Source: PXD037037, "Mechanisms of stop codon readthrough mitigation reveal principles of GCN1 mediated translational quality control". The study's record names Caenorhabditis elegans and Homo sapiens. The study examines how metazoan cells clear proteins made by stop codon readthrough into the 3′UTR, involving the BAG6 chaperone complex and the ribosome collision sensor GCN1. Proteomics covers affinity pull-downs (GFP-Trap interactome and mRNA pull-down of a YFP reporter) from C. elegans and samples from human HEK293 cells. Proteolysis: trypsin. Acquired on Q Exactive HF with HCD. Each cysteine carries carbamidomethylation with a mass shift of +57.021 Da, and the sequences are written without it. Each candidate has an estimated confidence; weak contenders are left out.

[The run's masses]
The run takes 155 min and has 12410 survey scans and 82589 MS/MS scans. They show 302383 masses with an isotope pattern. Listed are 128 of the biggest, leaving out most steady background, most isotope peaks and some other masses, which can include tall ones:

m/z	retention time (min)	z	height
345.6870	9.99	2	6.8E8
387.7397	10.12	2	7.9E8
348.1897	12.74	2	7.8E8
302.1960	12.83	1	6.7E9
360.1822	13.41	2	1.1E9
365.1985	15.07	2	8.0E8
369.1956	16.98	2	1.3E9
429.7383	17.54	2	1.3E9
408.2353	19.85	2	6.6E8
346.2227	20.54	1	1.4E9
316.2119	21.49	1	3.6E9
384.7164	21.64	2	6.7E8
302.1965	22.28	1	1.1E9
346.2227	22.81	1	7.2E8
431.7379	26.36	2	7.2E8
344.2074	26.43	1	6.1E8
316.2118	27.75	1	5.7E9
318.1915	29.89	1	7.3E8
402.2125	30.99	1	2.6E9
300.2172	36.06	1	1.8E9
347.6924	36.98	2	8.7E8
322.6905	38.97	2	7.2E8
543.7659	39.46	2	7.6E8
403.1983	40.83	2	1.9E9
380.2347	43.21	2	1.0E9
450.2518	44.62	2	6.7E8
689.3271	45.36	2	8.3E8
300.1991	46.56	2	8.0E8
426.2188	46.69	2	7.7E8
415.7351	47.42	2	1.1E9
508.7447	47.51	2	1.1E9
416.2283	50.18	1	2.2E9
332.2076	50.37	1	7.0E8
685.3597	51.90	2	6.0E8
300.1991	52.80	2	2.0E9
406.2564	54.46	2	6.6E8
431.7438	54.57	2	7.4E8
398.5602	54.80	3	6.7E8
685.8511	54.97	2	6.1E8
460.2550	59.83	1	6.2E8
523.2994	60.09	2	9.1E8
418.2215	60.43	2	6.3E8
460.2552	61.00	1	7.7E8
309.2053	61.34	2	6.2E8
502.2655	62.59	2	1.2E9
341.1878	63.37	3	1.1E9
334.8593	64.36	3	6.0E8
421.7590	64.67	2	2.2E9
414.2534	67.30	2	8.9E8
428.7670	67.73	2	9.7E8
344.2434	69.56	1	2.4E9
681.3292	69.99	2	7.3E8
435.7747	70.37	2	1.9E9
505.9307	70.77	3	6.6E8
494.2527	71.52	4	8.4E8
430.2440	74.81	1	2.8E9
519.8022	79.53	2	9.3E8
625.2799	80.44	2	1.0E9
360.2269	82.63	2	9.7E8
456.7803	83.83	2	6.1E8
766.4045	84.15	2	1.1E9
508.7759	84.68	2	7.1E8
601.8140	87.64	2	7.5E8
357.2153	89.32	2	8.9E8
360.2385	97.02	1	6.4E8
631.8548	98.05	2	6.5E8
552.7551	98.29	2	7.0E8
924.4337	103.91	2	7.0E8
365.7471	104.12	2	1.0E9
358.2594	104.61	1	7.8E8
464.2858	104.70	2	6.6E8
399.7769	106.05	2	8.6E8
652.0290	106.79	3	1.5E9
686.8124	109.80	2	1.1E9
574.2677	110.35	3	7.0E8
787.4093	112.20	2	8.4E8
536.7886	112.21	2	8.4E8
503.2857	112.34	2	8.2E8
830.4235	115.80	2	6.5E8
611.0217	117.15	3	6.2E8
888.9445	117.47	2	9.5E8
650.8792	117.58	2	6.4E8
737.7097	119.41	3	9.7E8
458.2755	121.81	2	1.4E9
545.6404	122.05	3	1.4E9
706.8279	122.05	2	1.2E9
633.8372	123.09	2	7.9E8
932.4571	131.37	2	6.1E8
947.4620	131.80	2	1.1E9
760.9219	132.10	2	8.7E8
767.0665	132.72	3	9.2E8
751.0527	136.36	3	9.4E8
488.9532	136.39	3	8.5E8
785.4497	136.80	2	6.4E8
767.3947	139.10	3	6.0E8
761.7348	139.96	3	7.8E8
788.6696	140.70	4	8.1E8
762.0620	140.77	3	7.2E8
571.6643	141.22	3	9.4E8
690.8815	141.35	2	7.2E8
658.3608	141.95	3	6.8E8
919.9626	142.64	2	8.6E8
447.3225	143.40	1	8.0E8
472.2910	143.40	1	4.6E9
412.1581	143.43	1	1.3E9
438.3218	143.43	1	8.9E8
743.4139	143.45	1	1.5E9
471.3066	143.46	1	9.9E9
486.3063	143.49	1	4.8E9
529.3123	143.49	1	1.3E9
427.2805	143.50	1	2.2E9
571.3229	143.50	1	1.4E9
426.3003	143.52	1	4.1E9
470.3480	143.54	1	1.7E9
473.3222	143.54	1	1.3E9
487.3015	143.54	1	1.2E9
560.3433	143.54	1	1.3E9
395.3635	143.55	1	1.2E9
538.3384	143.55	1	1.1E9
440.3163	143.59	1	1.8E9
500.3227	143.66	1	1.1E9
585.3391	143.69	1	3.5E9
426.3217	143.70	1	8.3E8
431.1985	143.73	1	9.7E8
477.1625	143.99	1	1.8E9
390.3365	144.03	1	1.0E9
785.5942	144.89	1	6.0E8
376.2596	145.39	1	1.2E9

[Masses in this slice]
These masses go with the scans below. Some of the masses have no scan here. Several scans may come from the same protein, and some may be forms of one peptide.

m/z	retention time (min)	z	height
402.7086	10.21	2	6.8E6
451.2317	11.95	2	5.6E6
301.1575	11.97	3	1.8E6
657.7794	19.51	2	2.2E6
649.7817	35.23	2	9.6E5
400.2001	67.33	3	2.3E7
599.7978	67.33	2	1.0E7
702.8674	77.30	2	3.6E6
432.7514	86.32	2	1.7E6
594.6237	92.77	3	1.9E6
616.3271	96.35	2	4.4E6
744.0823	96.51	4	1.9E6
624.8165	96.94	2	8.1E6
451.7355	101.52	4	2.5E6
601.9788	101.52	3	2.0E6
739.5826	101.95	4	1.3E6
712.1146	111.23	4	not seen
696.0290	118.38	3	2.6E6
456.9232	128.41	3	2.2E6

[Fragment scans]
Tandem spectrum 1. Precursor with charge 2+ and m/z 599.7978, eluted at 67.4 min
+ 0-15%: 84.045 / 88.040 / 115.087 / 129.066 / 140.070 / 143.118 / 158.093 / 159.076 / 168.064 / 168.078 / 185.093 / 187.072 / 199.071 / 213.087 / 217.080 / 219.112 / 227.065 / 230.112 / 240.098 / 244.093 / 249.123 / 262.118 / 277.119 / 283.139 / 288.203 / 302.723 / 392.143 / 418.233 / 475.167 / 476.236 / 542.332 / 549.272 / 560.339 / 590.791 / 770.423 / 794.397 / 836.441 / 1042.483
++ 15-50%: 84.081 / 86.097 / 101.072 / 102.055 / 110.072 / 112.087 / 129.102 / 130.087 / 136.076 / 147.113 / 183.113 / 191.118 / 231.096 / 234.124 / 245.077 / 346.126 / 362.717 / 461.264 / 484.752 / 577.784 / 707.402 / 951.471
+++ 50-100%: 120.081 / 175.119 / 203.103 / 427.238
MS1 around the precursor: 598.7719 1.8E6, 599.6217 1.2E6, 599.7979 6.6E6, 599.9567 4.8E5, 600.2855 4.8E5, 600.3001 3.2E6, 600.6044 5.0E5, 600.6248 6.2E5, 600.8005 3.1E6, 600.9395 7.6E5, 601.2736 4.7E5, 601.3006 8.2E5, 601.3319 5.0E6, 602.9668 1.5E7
Plausible peptides: {"TEDEFVFRR": "99%"}
Source protein: Lipoprotein (C01G6.3, Q17572)
Annotation:
m/z 175.119: y1
m/z 362.717: y5^2
m/z 427.238: y6^2
m/z 484.752: y7^2
m/z 549.272: y8^2
m/z 231.096: b2
m/z 346.126: b3
m/z 475.167: b4
m/z 158.093: y1-17
m/z 461.264: y3-17
m/z 707.402: y5-17
m/z 836.441: y6-17
m/z 418.233: y6-18^2
m/z 951.471: y7-17
m/z 476.236: y7-17^2
m/z 213.087: b2-18
m/z 203.103: a2
m/z 590.791: parent-18^2
m/z 217.080: internal ED-28
m/z 227.065: internal ED-18
m/z 245.077: internal ED
m/z 249.123: internal EF-28
m/z 277.119: internal EF
m/z 392.143: internal DEF
m/z 84.045: Imm-E-18
m/z 88.040: Imm-D
m/z 102.055: Imm-E
m/z 112.087: Imm-R-17
m/z 120.081: Imm-F

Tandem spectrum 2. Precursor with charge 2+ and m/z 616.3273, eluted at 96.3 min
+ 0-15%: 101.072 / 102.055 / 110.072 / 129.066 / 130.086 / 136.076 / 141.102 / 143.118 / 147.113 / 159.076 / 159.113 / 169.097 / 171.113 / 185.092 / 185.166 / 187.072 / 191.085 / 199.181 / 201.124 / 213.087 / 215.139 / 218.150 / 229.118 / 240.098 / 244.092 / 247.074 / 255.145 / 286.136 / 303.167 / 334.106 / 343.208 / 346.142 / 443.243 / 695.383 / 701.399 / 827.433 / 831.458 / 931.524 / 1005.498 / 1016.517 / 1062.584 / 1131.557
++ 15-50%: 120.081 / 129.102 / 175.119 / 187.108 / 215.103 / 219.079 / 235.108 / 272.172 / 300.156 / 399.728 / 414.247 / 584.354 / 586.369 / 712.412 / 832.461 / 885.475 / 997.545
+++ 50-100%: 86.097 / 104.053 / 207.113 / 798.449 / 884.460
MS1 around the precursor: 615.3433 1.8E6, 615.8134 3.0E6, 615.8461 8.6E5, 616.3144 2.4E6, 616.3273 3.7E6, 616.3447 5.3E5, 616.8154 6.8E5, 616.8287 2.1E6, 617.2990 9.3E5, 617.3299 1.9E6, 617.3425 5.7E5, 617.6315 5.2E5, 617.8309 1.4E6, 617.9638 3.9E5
Plausible peptides: {"SFLGDQGLAAPR": "99%"}
Source protein: Serine/threonine-protein kinase RIO3 (riok-3, P34649)
Annotation:
m/z 175.119: y1
m/z 272.172: y2
m/z 343.208: y3
m/z 414.247: y4
m/z 584.354: y6
m/z 712.412: y7
m/z 827.433: y8
m/z 884.460: y9
m/z 997.545: y10
m/z 235.108: b2
m/z 255.145: y2-17
m/z 695.383: y7-17
m/z 207.113: a2
m/z 141.102: internal AP-28
m/z 143.118: internal LG-28
m/z 169.097: internal AP
m/z 171.113: internal LG
m/z 244.092: internal DQ
m/z 86.097: Imm-L/I
m/z 101.072: Imm-Q
m/z 120.081: Imm-F

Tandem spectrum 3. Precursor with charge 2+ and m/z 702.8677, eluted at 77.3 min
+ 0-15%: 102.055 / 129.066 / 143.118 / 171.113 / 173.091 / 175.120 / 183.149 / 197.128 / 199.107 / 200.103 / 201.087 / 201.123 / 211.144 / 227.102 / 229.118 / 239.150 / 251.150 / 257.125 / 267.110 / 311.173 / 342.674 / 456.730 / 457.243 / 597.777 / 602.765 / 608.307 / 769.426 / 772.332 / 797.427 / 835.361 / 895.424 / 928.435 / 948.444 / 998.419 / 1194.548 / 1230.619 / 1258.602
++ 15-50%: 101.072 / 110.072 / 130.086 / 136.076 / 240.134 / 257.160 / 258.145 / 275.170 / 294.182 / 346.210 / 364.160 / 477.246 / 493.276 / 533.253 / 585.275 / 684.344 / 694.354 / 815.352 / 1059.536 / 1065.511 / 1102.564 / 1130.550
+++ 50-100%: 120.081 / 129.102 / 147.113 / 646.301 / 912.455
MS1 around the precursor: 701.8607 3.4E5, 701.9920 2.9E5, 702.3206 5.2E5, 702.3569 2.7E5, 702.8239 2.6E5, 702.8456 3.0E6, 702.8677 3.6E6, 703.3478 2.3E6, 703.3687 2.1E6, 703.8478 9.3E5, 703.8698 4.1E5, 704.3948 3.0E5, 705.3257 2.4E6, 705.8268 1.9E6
Plausible peptides: {"RAGANDVLDFAQK": "99%"}
Source protein: Lipoprotein (C01G6.3, Q17572)
Annotation:
m/z 147.113: y1
m/z 275.170: y2
m/z 346.210: y3
m/z 493.276: y4
m/z 608.307: y5
m/z 585.275: b6
m/z 684.344: b7
m/z 342.674: b7^2
m/z 797.427: b8
m/z 912.455: b9
m/z 456.730: b9^2
m/z 1059.536: b10
m/z 1130.550: b11
m/z 1258.602: b12
m/z 129.102: y1-18
m/z 130.086: y1-17
m/z 257.160: y2-18
m/z 258.145: y2-17
m/z 1102.564: y10-18
m/z 1230.619: y12-18
m/z 895.424: b9-17
m/z 694.354: parent-17^2
m/z 129.066: internal AG
m/z 200.103: internal AQ
m/z 201.123: internal LD-28
m/z 229.118: internal LD
m/z 101.072: Imm-Q
m/z 120.081: Imm-F
Probably co-isolated: IPEHINDEYFK, charge 2, m/z 702.85; its peaks: b2 211.144, y2 294.182, y3 457.243, b4 477.246, y6 815.352, y7 928.435, b8 948.444, y9 1194.548

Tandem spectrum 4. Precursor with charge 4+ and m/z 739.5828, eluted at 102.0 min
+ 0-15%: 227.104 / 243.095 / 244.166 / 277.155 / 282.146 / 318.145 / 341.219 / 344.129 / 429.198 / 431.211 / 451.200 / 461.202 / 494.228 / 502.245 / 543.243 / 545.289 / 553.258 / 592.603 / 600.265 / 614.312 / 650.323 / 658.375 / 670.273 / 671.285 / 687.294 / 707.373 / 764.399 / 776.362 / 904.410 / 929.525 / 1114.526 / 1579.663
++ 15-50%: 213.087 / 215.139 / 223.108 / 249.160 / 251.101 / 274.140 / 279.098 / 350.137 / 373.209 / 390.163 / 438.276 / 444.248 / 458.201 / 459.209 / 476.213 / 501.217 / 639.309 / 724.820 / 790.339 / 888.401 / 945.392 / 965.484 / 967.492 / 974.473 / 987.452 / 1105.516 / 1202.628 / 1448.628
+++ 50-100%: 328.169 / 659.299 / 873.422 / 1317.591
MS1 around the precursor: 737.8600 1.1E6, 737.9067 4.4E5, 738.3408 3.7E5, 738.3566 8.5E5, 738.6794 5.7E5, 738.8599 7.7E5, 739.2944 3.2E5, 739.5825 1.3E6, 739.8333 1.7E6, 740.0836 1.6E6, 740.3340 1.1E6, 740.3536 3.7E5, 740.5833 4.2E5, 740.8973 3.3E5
Plausible peptides: {"TSFGTPTTENGSPVMMPDMTPHHEPEK": "90%"}
Source protein: Lipoprotein (C01G6.3, Q17572)
Annotation:
m/z 373.209: y3
m/z 502.245: y4
m/z 639.309: y5
m/z 776.362: y6
m/z 873.422: y7
m/z 974.473: y8
m/z 1105.516: y9
m/z 553.258: y9^2
m/z 1317.591: y11
m/z 659.299: y11^2
m/z 1448.628: y12
m/z 724.820: y12^2
m/z 1579.663: y13
m/z 790.339: y13^2
m/z 888.401: y15^2
m/z 592.603: y15^3
m/z 494.228: b5
m/z 318.145: b3-18
m/z 476.213: b5-18
m/z 904.410: b9-18
m/z 213.087: internal PD
m/z 227.104: internal EP
m/z 328.169: internal PVM
m/z 344.129: internal MPD
m/z 429.198: internal PTTE
m/z 459.209: internal PVMM
m/z 501.217: internal PHHE
m/z 543.243: internal PTTEN
m/z 600.265: internal PTTENG
Probably co-isolated: YIDSASAILTPAEK, charge 2, m/z 739.89; its peaks: b2 277.155, y4 444.248, y6 658.375, y9 929.525, y12 1202.628

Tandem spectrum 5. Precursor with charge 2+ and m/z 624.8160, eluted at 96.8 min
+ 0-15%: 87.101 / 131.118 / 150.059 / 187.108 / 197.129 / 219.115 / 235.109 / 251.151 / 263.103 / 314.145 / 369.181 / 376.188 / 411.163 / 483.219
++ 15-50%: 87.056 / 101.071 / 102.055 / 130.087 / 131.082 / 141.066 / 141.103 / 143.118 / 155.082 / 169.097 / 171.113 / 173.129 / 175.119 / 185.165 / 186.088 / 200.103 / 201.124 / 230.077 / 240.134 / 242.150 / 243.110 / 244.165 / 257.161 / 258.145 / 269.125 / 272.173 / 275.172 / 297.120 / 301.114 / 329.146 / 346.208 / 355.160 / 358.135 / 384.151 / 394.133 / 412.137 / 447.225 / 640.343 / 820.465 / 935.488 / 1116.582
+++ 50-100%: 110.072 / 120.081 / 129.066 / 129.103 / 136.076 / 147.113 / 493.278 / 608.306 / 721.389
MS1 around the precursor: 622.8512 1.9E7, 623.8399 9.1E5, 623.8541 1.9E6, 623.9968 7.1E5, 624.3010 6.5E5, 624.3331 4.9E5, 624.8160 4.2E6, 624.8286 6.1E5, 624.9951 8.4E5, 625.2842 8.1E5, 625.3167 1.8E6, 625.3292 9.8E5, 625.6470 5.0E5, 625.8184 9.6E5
Against scan 3, the neutral mass is about 156.10 Da lighter. Shared peaks include that scan's y1, y2, y3, y4 and y5.
Plausible peptides: {"AGANDVLDFAQK": "99%"}
Source protein: Lipoprotein (C01G6.3, Q17572)
Annotation:
m/z 147.113: y1
m/z 275.172: y2
m/z 346.208: y3
m/z 493.278: y4
m/z 608.306: y5
m/z 721.389: y6
m/z 820.465: y7
m/z 935.488: y8
m/z 129.066: b2
m/z 200.103: b3
m/z 314.145: b4
m/z 129.103: y1-18
m/z 130.087: y1-17
m/z 257.161: y2-18
m/z 258.145: y2-17
m/z 297.120: b4-17
m/z 411.163: b5-18
m/z 101.071: a2
m/z 186.088: internal AN
m/z 219.115: internal FA
m/z 230.077: internal ND
m/z 235.109: internal DF-28
m/z 243.110: internal GAN
m/z 263.103: internal DF
m/z 301.114: internal AND
m/z 329.146: internal NDV
m/z 358.135: internal GAND
m/z 376.188: internal LDF
m/z 447.225: internal LDFA
m/z 87.056: Imm-N
m/z 120.081: Imm-F

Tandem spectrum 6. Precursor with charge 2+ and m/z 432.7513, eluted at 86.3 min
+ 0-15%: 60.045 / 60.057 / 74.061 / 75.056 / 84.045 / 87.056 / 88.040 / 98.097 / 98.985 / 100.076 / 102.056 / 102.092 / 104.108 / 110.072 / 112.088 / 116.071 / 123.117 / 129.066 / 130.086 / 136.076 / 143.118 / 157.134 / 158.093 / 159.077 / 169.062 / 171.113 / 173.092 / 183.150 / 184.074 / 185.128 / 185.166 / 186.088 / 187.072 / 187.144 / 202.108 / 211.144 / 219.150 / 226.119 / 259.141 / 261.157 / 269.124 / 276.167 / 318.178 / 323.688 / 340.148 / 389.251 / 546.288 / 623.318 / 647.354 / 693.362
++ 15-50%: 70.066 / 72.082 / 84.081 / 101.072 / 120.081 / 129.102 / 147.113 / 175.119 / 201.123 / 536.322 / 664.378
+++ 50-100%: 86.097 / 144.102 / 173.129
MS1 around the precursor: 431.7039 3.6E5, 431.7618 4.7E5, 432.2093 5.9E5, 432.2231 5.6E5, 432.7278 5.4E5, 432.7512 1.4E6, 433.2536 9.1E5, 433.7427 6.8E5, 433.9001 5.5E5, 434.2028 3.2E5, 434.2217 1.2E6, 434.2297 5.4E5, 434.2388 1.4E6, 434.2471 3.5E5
Plausible peptides: {"SLQFLTR": "98%"}
Source protein: Serine/threonine-protein kinase RIO3 (riok-3, P34649)
Annotation:
m/z 175.119: y1
m/z 276.167: y2
m/z 389.251: y3
m/z 536.322: y4
m/z 664.378: y5
m/z 201.123: b2
m/z 158.093: y1-17
m/z 259.141: y2-17
m/z 647.354: y5-17
m/z 323.688: y5-18^2
m/z 60.045: a1
m/z 173.129: a2
m/z 74.061: Imm-T
m/z 84.045: Imm-Q-17
m/z 86.097: Imm-L/I
m/z 101.072: Imm-Q
m/z 112.088: Imm-R-17
m/z 120.081: Imm-F

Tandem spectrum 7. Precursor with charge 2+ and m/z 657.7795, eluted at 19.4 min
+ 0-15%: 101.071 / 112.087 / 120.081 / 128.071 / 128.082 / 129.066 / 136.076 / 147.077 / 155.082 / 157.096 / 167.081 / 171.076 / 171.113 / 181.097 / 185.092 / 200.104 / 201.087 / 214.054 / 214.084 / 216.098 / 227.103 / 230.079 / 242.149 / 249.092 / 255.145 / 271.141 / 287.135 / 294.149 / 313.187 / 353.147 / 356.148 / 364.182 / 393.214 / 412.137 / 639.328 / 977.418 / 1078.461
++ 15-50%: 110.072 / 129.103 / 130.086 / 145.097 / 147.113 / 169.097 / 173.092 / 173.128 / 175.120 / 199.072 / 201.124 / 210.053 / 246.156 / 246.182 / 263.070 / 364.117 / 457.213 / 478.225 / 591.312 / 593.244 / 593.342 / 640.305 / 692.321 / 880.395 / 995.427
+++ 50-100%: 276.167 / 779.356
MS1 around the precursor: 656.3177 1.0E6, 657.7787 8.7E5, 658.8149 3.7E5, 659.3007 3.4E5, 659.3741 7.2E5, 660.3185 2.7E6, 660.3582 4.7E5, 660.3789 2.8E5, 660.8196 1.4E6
Plausible peptides: {"ATM(ox)DTSVDSDTR": "99%"}
Source protein: Serine/threonine-protein kinase RIO3 (riok-3, P34649)
Annotation:
m/z 175.120: y1
m/z 276.167: y2
m/z 478.225: y4
m/z 692.321: y6
m/z 779.356: y7
m/z 880.395: y8
m/z 995.427: y9
m/z 173.092: b2
m/z 977.418: y9-18
m/z 1078.461: y10-64
m/z 155.082: b2-18
m/z 145.097: a2
m/z 364.117: internal TM(ox)D
m/z 112.087: Imm-R-17

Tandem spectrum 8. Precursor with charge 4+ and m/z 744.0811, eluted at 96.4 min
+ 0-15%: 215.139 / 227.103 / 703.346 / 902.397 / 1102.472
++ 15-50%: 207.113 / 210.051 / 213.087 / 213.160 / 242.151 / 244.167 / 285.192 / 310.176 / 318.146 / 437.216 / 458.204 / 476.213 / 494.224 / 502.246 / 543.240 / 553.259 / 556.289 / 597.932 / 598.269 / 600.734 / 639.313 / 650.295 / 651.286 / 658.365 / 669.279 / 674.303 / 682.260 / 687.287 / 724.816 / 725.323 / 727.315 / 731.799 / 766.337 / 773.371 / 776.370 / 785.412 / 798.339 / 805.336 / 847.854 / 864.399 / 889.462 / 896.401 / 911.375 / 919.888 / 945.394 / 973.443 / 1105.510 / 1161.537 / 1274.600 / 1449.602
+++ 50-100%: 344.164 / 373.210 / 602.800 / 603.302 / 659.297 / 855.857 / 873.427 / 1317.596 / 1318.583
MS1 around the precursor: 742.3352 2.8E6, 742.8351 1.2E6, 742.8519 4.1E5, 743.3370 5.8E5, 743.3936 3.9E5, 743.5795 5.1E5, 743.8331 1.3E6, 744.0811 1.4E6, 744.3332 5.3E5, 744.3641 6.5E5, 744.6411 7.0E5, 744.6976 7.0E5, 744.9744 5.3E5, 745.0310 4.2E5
Plausible peptides: {"TSFGTPTTENGSPVM(ox)MPDMTPHHEPEK with an M+2 precursor": "80%", "TSFGTPTTENGSPVMM(ox)PDMTPHHEPEK with an M+2 precursor": "15%"}
Source protein: Lipoprotein (C01G6.3, Q17572)
Annotation for the first candidate:
m/z 373.210: y3
m/z 502.246: y4
m/z 639.313: y5
m/z 776.370: y6
m/z 873.427: y7
m/z 437.216: y7^2
m/z 1105.510: y9
m/z 553.259: y9^2
m/z 1317.596: y11
m/z 659.297: y11^2
m/z 724.816: y12^2
m/z 798.339: y13^2
m/z 896.401: y15^2
m/z 597.932: y15^3
m/z 1318.583: y24^2
m/z 494.224: b5
m/z 650.295: y11-18^2
m/z 766.337: y13-64^2
m/z 864.399: y15-64^2
m/z 318.146: b3-18
m/z 476.213: b5-18
m/z 674.303: b7-18
m/z 344.164: internal PVM(ox)
m/z 543.240: internal PTTEN
m/z 687.287: internal PVM(ox)MPD
m/z 727.315: internal PHHEPE
m/z 598.269: y15^3 isotope
m/z 725.323: y12^2 isotope

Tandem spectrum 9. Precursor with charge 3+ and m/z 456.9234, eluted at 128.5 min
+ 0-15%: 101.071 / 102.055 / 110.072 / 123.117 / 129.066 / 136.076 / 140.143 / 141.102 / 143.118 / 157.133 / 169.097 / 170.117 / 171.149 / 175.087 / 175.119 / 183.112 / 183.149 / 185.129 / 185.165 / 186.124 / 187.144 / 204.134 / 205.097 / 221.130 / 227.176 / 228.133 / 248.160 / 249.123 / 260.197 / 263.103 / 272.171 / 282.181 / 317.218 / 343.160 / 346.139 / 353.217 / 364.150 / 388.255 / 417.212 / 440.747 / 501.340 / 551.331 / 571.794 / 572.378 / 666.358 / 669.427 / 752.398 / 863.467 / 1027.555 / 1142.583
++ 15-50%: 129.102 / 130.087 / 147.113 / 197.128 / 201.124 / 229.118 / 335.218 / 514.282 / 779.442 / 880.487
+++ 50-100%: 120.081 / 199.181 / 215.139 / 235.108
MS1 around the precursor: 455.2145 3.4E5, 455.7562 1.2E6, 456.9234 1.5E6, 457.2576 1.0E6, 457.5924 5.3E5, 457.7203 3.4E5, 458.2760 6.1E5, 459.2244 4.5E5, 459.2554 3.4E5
Plausible peptides: {"LIDFTLDRFTK": "99%"}
Source protein: DeHydrogenases, Short chain (dhs-13, O16619)
Annotation:
m/z 147.113: y1
m/z 248.160: y2
m/z 551.331: y4
m/z 666.358: y5
m/z 779.442: y6
m/z 880.487: y7
m/z 440.747: y7^2
m/z 1027.555: y8
m/z 514.282: y8^2
m/z 1142.583: y9
m/z 571.794: y9^2
m/z 227.176: b2
m/z 129.102: y1-18
m/z 130.087: y1-17
m/z 863.467: y7-17
m/z 199.181: a2
m/z 346.139: internal DFT-18
m/z 364.150: internal DFT
m/z 120.081: Imm-F

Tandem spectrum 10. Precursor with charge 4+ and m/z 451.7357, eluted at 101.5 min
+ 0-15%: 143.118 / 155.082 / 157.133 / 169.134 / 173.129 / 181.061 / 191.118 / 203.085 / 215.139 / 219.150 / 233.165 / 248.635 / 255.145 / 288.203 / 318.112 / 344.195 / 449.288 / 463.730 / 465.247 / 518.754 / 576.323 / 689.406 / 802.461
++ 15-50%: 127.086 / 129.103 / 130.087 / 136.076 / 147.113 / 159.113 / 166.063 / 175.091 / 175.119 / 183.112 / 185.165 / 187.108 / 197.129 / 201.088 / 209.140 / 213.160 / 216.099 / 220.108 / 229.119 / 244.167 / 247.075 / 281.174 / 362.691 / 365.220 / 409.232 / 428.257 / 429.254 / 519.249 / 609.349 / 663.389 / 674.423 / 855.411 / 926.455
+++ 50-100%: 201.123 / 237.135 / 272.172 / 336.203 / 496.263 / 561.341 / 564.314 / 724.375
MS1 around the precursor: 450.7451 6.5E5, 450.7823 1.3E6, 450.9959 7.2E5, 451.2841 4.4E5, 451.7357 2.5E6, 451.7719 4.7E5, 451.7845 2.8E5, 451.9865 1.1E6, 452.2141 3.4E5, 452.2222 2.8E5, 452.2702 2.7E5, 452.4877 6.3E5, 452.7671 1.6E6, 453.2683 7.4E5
Plausible peptides: {"VHVIDVSQAMDLSHPR": "99%"}
Source protein: Serine/threonine-protein kinase RIO3 (riok-3, P34649)
Annotation:
m/z 175.119: y1
m/z 272.172: y2
m/z 409.232: y3
m/z 496.263: y4
m/z 248.635: y4^2
m/z 609.349: y5
m/z 724.375: y6
m/z 362.691: y6^2
m/z 855.411: y7
m/z 926.455: y8
m/z 463.730: y8^2
m/z 237.135: b2
m/z 336.203: b3
m/z 449.288: b4
m/z 564.314: b5
m/z 663.389: b6
m/z 255.145: y2-17
m/z 518.754: y9-18^2
m/z 519.249: y9-17^2
m/z 209.140: a2
m/z 159.113: internal VS-28
m/z 173.129: internal LS-28
m/z 175.091: internal AM-28
m/z 183.112: internal LS-18
m/z 185.165: internal VI-28
m/z 187.108: internal VS
m/z 201.123: internal LS
m/z 203.085: internal AM
m/z 213.160: internal VI
m/z 216.099: internal SQ
m/z 229.119: internal ID
m/z 247.075: internal MD
m/z 318.112: internal AMD
m/z 465.247: internal HVID

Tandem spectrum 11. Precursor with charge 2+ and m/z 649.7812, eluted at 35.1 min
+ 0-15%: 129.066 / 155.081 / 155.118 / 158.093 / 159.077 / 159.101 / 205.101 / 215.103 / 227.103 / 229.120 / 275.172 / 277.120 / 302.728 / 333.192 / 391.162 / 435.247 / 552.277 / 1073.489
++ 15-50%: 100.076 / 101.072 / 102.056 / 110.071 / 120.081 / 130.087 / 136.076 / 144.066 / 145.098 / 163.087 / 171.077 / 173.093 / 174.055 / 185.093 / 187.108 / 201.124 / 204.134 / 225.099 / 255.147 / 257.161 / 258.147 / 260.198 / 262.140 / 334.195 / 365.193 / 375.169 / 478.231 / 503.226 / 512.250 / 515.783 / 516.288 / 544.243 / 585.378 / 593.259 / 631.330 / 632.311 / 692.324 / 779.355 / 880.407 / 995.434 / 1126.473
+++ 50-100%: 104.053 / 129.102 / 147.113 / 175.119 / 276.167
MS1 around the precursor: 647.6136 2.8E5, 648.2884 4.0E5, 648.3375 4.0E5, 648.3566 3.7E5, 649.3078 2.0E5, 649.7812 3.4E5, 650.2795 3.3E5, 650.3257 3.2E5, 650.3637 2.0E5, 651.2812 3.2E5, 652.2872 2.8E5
Against scan 7, this peptide measures about 16.00 Da lighter. The peaks in common include scan 7's b2, y1, y2, y4, y6, y7, y8 and y9.
Plausible peptides: {"ATMDTSVDSDTR": "99%"}
Source protein: Serine/threonine-protein kinase RIO3 (riok-3, P34649)
Annotation:
m/z 175.119: y1
m/z 276.167: y2
m/z 478.231: y4
m/z 593.259: y5
m/z 692.324: y6
m/z 779.355: y7
m/z 880.407: y8
m/z 995.434: y9
m/z 1126.473: y10
m/z 173.093: b2
m/z 158.093: y1-17
m/z 155.081: b2-18
m/z 145.098: a2
m/z 104.053: Imm-M

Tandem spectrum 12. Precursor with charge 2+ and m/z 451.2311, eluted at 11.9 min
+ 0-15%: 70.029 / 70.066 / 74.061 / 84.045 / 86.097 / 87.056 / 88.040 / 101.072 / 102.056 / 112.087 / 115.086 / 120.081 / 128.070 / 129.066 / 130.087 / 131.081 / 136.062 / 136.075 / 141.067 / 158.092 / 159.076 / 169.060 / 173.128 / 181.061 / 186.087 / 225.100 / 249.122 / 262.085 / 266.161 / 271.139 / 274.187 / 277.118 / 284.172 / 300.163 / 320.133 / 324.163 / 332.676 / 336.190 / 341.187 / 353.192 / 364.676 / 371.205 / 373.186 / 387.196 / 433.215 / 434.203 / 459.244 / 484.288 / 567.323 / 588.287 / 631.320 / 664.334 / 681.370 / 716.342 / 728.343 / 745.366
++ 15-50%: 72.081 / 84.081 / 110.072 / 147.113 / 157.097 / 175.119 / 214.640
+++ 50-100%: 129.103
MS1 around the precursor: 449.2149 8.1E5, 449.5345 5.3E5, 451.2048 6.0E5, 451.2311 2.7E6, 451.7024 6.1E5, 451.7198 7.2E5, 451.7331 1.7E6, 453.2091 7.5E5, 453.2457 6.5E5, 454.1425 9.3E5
Plausible peptides: {"GVNM(ox)LSHK": "99%"}
Source protein: Lipoprotein (C01G6.3, Q17572)
Annotation:
m/z 147.113: y1
m/z 284.172: y2
m/z 371.205: y3
m/z 484.288: y4
m/z 631.320: y5
m/z 745.366: y6
m/z 373.186: y6^2
m/z 157.097: b2
m/z 271.139: b3
m/z 130.087: y1-17
m/z 266.161: y2-18
m/z 353.192: y3-18
m/z 567.323: y5-64
m/z 681.370: y6-64
m/z 728.343: y6-17
m/z 341.187: y6-64^2
m/z 364.676: y6-17^2
m/z 129.103: a2
m/z 225.100: internal SH
m/z 262.085: internal NM(ox)
m/z 72.081: Imm-V
m/z 84.081: Imm-K-17
m/z 86.097: Imm-L/I
m/z 87.056: Imm-N
m/z 110.072: Imm-H

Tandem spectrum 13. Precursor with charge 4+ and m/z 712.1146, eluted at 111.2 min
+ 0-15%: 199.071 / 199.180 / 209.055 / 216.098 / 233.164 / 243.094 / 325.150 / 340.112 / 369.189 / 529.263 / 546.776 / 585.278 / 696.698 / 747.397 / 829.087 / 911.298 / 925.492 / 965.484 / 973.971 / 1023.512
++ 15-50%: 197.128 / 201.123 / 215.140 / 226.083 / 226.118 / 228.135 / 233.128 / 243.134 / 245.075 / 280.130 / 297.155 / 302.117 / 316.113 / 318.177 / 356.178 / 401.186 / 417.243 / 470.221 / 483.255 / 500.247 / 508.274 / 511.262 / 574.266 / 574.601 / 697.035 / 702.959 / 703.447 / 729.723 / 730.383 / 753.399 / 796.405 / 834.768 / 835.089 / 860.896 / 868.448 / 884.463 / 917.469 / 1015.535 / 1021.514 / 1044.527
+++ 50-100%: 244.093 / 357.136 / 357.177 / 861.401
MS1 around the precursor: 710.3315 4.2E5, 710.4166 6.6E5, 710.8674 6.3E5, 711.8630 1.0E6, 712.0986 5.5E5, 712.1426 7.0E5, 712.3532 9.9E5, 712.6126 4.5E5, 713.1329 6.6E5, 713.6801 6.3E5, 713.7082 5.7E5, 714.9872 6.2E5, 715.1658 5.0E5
Plausible peptides: {"ENVDEAVAALRLENIDAHGTTAHVGNK with an M+1 precursor": "90%"}
Source protein: DeHydrogenases, Short chain (dhs-13, O16619)
Annotation:
m/z 318.177: y3
m/z 417.243: y4
m/z 884.463: y9
m/z 1021.514: y10
m/z 511.262: y10^2
m/z 546.776: y11^2
m/z 696.698: y20^3
m/z 729.723: y21^3
m/z 753.399: y22^3
m/z 796.405: y23^3
m/z 834.768: y24^3
m/z 244.093: b2
m/z 226.083: b2-18
m/z 325.150: b3-18
m/z 216.098: a2
m/z 316.113: internal DEA
m/z 357.177: internal LEN
m/z 697.035: y20^3 isotope

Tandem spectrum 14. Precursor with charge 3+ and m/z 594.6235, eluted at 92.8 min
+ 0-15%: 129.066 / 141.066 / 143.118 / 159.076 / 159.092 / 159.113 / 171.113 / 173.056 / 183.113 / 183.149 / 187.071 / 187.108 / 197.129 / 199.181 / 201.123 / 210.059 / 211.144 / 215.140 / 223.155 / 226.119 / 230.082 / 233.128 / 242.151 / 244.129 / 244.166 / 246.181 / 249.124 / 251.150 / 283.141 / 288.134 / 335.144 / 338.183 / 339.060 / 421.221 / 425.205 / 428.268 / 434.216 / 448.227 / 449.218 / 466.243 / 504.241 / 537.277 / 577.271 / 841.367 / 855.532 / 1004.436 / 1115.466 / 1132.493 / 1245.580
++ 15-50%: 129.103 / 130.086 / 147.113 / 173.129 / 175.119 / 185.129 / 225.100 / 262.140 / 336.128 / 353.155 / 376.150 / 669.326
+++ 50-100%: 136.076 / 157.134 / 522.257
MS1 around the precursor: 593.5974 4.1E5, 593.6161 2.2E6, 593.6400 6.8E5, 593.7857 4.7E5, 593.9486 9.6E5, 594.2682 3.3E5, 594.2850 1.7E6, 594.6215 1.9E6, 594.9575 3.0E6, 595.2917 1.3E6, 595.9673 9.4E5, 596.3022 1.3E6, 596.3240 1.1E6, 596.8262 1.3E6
Plausible peptides: unidentified

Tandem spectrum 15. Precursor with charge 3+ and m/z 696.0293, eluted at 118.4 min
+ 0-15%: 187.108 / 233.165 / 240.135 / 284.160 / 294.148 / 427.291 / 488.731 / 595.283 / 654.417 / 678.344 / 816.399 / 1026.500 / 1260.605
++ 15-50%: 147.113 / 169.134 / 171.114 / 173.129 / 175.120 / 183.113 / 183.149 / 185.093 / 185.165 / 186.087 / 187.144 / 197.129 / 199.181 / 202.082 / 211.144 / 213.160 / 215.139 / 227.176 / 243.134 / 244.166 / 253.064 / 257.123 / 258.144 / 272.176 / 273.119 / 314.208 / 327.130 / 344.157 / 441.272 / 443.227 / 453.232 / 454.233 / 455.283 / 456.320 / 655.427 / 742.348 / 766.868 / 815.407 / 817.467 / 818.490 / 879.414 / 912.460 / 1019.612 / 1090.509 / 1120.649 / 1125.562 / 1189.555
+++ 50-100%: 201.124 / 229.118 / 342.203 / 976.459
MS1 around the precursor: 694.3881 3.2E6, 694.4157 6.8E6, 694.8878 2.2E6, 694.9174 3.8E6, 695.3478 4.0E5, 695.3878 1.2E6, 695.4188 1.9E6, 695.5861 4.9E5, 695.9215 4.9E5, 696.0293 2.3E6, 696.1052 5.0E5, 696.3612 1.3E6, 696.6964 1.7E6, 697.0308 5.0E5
Plausible peptides: {"LDILVSNAAVNPHYGDLM(ox)K": "99%"}
Source protein: DeHydrogenases, Short chain (dhs-13, O16619)
Annotation:
m/z 147.113: y1
m/z 294.148: y2
m/z 742.348: y6
m/z 879.414: y7
m/z 976.459: y8
m/z 488.731: y8^2
m/z 1090.509: y9
m/z 1189.555: y10
m/z 595.283: y10^2
m/z 1260.605: y11
m/z 766.868: y14^2
m/z 816.399: y15^2
m/z 229.118: b2
m/z 342.203: b3
m/z 455.283: b4
m/z 678.344: y6-64
m/z 815.407: y7-64
m/z 912.460: y8-64
m/z 1026.500: y9-64
m/z 1125.562: y10-64
m/z 201.124: a2
m/z 314.208: a3
m/z 427.291: a4
m/z 257.123: internal NAA
m/z 273.119: internal SNA
m/z 344.157: internal SNAA
m/z 441.272: internal DILV

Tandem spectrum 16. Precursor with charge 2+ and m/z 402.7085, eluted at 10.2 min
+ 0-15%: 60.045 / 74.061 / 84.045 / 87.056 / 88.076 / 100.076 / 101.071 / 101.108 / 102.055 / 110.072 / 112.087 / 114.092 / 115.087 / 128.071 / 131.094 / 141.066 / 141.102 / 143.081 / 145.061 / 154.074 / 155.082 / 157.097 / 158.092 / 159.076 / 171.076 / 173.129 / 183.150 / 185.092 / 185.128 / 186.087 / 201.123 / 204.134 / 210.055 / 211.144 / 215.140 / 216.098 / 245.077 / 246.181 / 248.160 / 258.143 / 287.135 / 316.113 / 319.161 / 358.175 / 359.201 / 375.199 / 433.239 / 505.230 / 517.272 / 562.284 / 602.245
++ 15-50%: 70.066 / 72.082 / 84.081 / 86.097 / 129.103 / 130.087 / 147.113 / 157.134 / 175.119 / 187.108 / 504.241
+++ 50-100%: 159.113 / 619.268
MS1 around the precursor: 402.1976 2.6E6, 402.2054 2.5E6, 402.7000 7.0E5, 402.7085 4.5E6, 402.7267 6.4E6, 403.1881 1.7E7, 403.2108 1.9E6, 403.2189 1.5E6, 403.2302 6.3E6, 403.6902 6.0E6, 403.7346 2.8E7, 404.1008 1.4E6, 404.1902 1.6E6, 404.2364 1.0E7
Plausible peptides: {"LEEANTK": "35%", "SGAASAPSR with an M+1 precursor": "30%"}
Annotation for the first candidate:
m/z 147.113: y1
m/z 248.160: y2
m/z 433.239: y4
m/z 562.284: y5
m/z 129.103: y1-18
m/z 130.087: y1-17
m/z 215.140: a2
m/z 74.061: Imm-T
m/z 84.045: Imm-E-18
m/z 84.081: Imm-K-17
m/z 86.097: Imm-L/I
m/z 87.056: Imm-N
m/z 101.108: Imm-K
m/z 102.055: Imm-E

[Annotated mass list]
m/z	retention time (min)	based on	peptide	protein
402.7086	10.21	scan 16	LEEANTK (only a guess)	-
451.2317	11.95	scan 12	GVNM(ox)LSHK	C01G6.3
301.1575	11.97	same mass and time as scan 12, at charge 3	GVNM(ox)LSHK	C01G6.3
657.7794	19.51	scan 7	ATM(ox)DTSVDSDTR	riok-3
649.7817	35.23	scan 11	ATMDTSVDSDTR	riok-3
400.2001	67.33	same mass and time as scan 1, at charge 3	TEDEFVFRR	C01G6.3
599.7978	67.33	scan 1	TEDEFVFRR	C01G6.3
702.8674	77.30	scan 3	RAGANDVLDFAQK	C01G6.3
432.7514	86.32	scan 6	SLQFLTR	riok-3
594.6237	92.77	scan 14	unlabelled	-
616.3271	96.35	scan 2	SFLGDQGLAAPR	riok-3
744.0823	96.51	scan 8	TSFGTPTTENGSPVM(ox)MPDMTPHHEPEK with an M+2 precursor (site uncertain)	C01G6.3
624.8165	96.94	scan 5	AGANDVLDFAQK	C01G6.3
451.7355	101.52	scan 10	VHVIDVSQAMDLSHPR	riok-3
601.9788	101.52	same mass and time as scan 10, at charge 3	VHVIDVSQAMDLSHPR	riok-3
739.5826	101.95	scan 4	TSFGTPTTENGSPVMMPDMTPHHEPEK	C01G6.3
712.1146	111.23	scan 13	ENVDEAVAALRLENIDAHGTTAHVGNK with an M+1 precursor	dhs-13
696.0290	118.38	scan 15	LDILVSNAAVNPHYGDLM(ox)K	dhs-13
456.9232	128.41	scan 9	LIDFTLDRFTK	dhs-13

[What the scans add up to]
- Scans 1, 3, 4, 5, 8 and 12: 5 peptides of Lipoprotein (C01G6.3, Q17572). These scans cover residues 149-161, 266-274, 309-335 and 364-371 of its 387 residues.
- Scans 2, 6, 7, 10 and 11: 4 peptides of Serine/threonine-protein kinase RIO3 (riok-3, P34649). These scans cover residues 223-234, 339-350 and 402-424 of its 510 residues.
- Scans 9, 13 and 15: 3 peptides of DeHydrogenases, Short chain (dhs-13, O16619). These scans cover residues 46-72 and 78-107 of its 257 residues.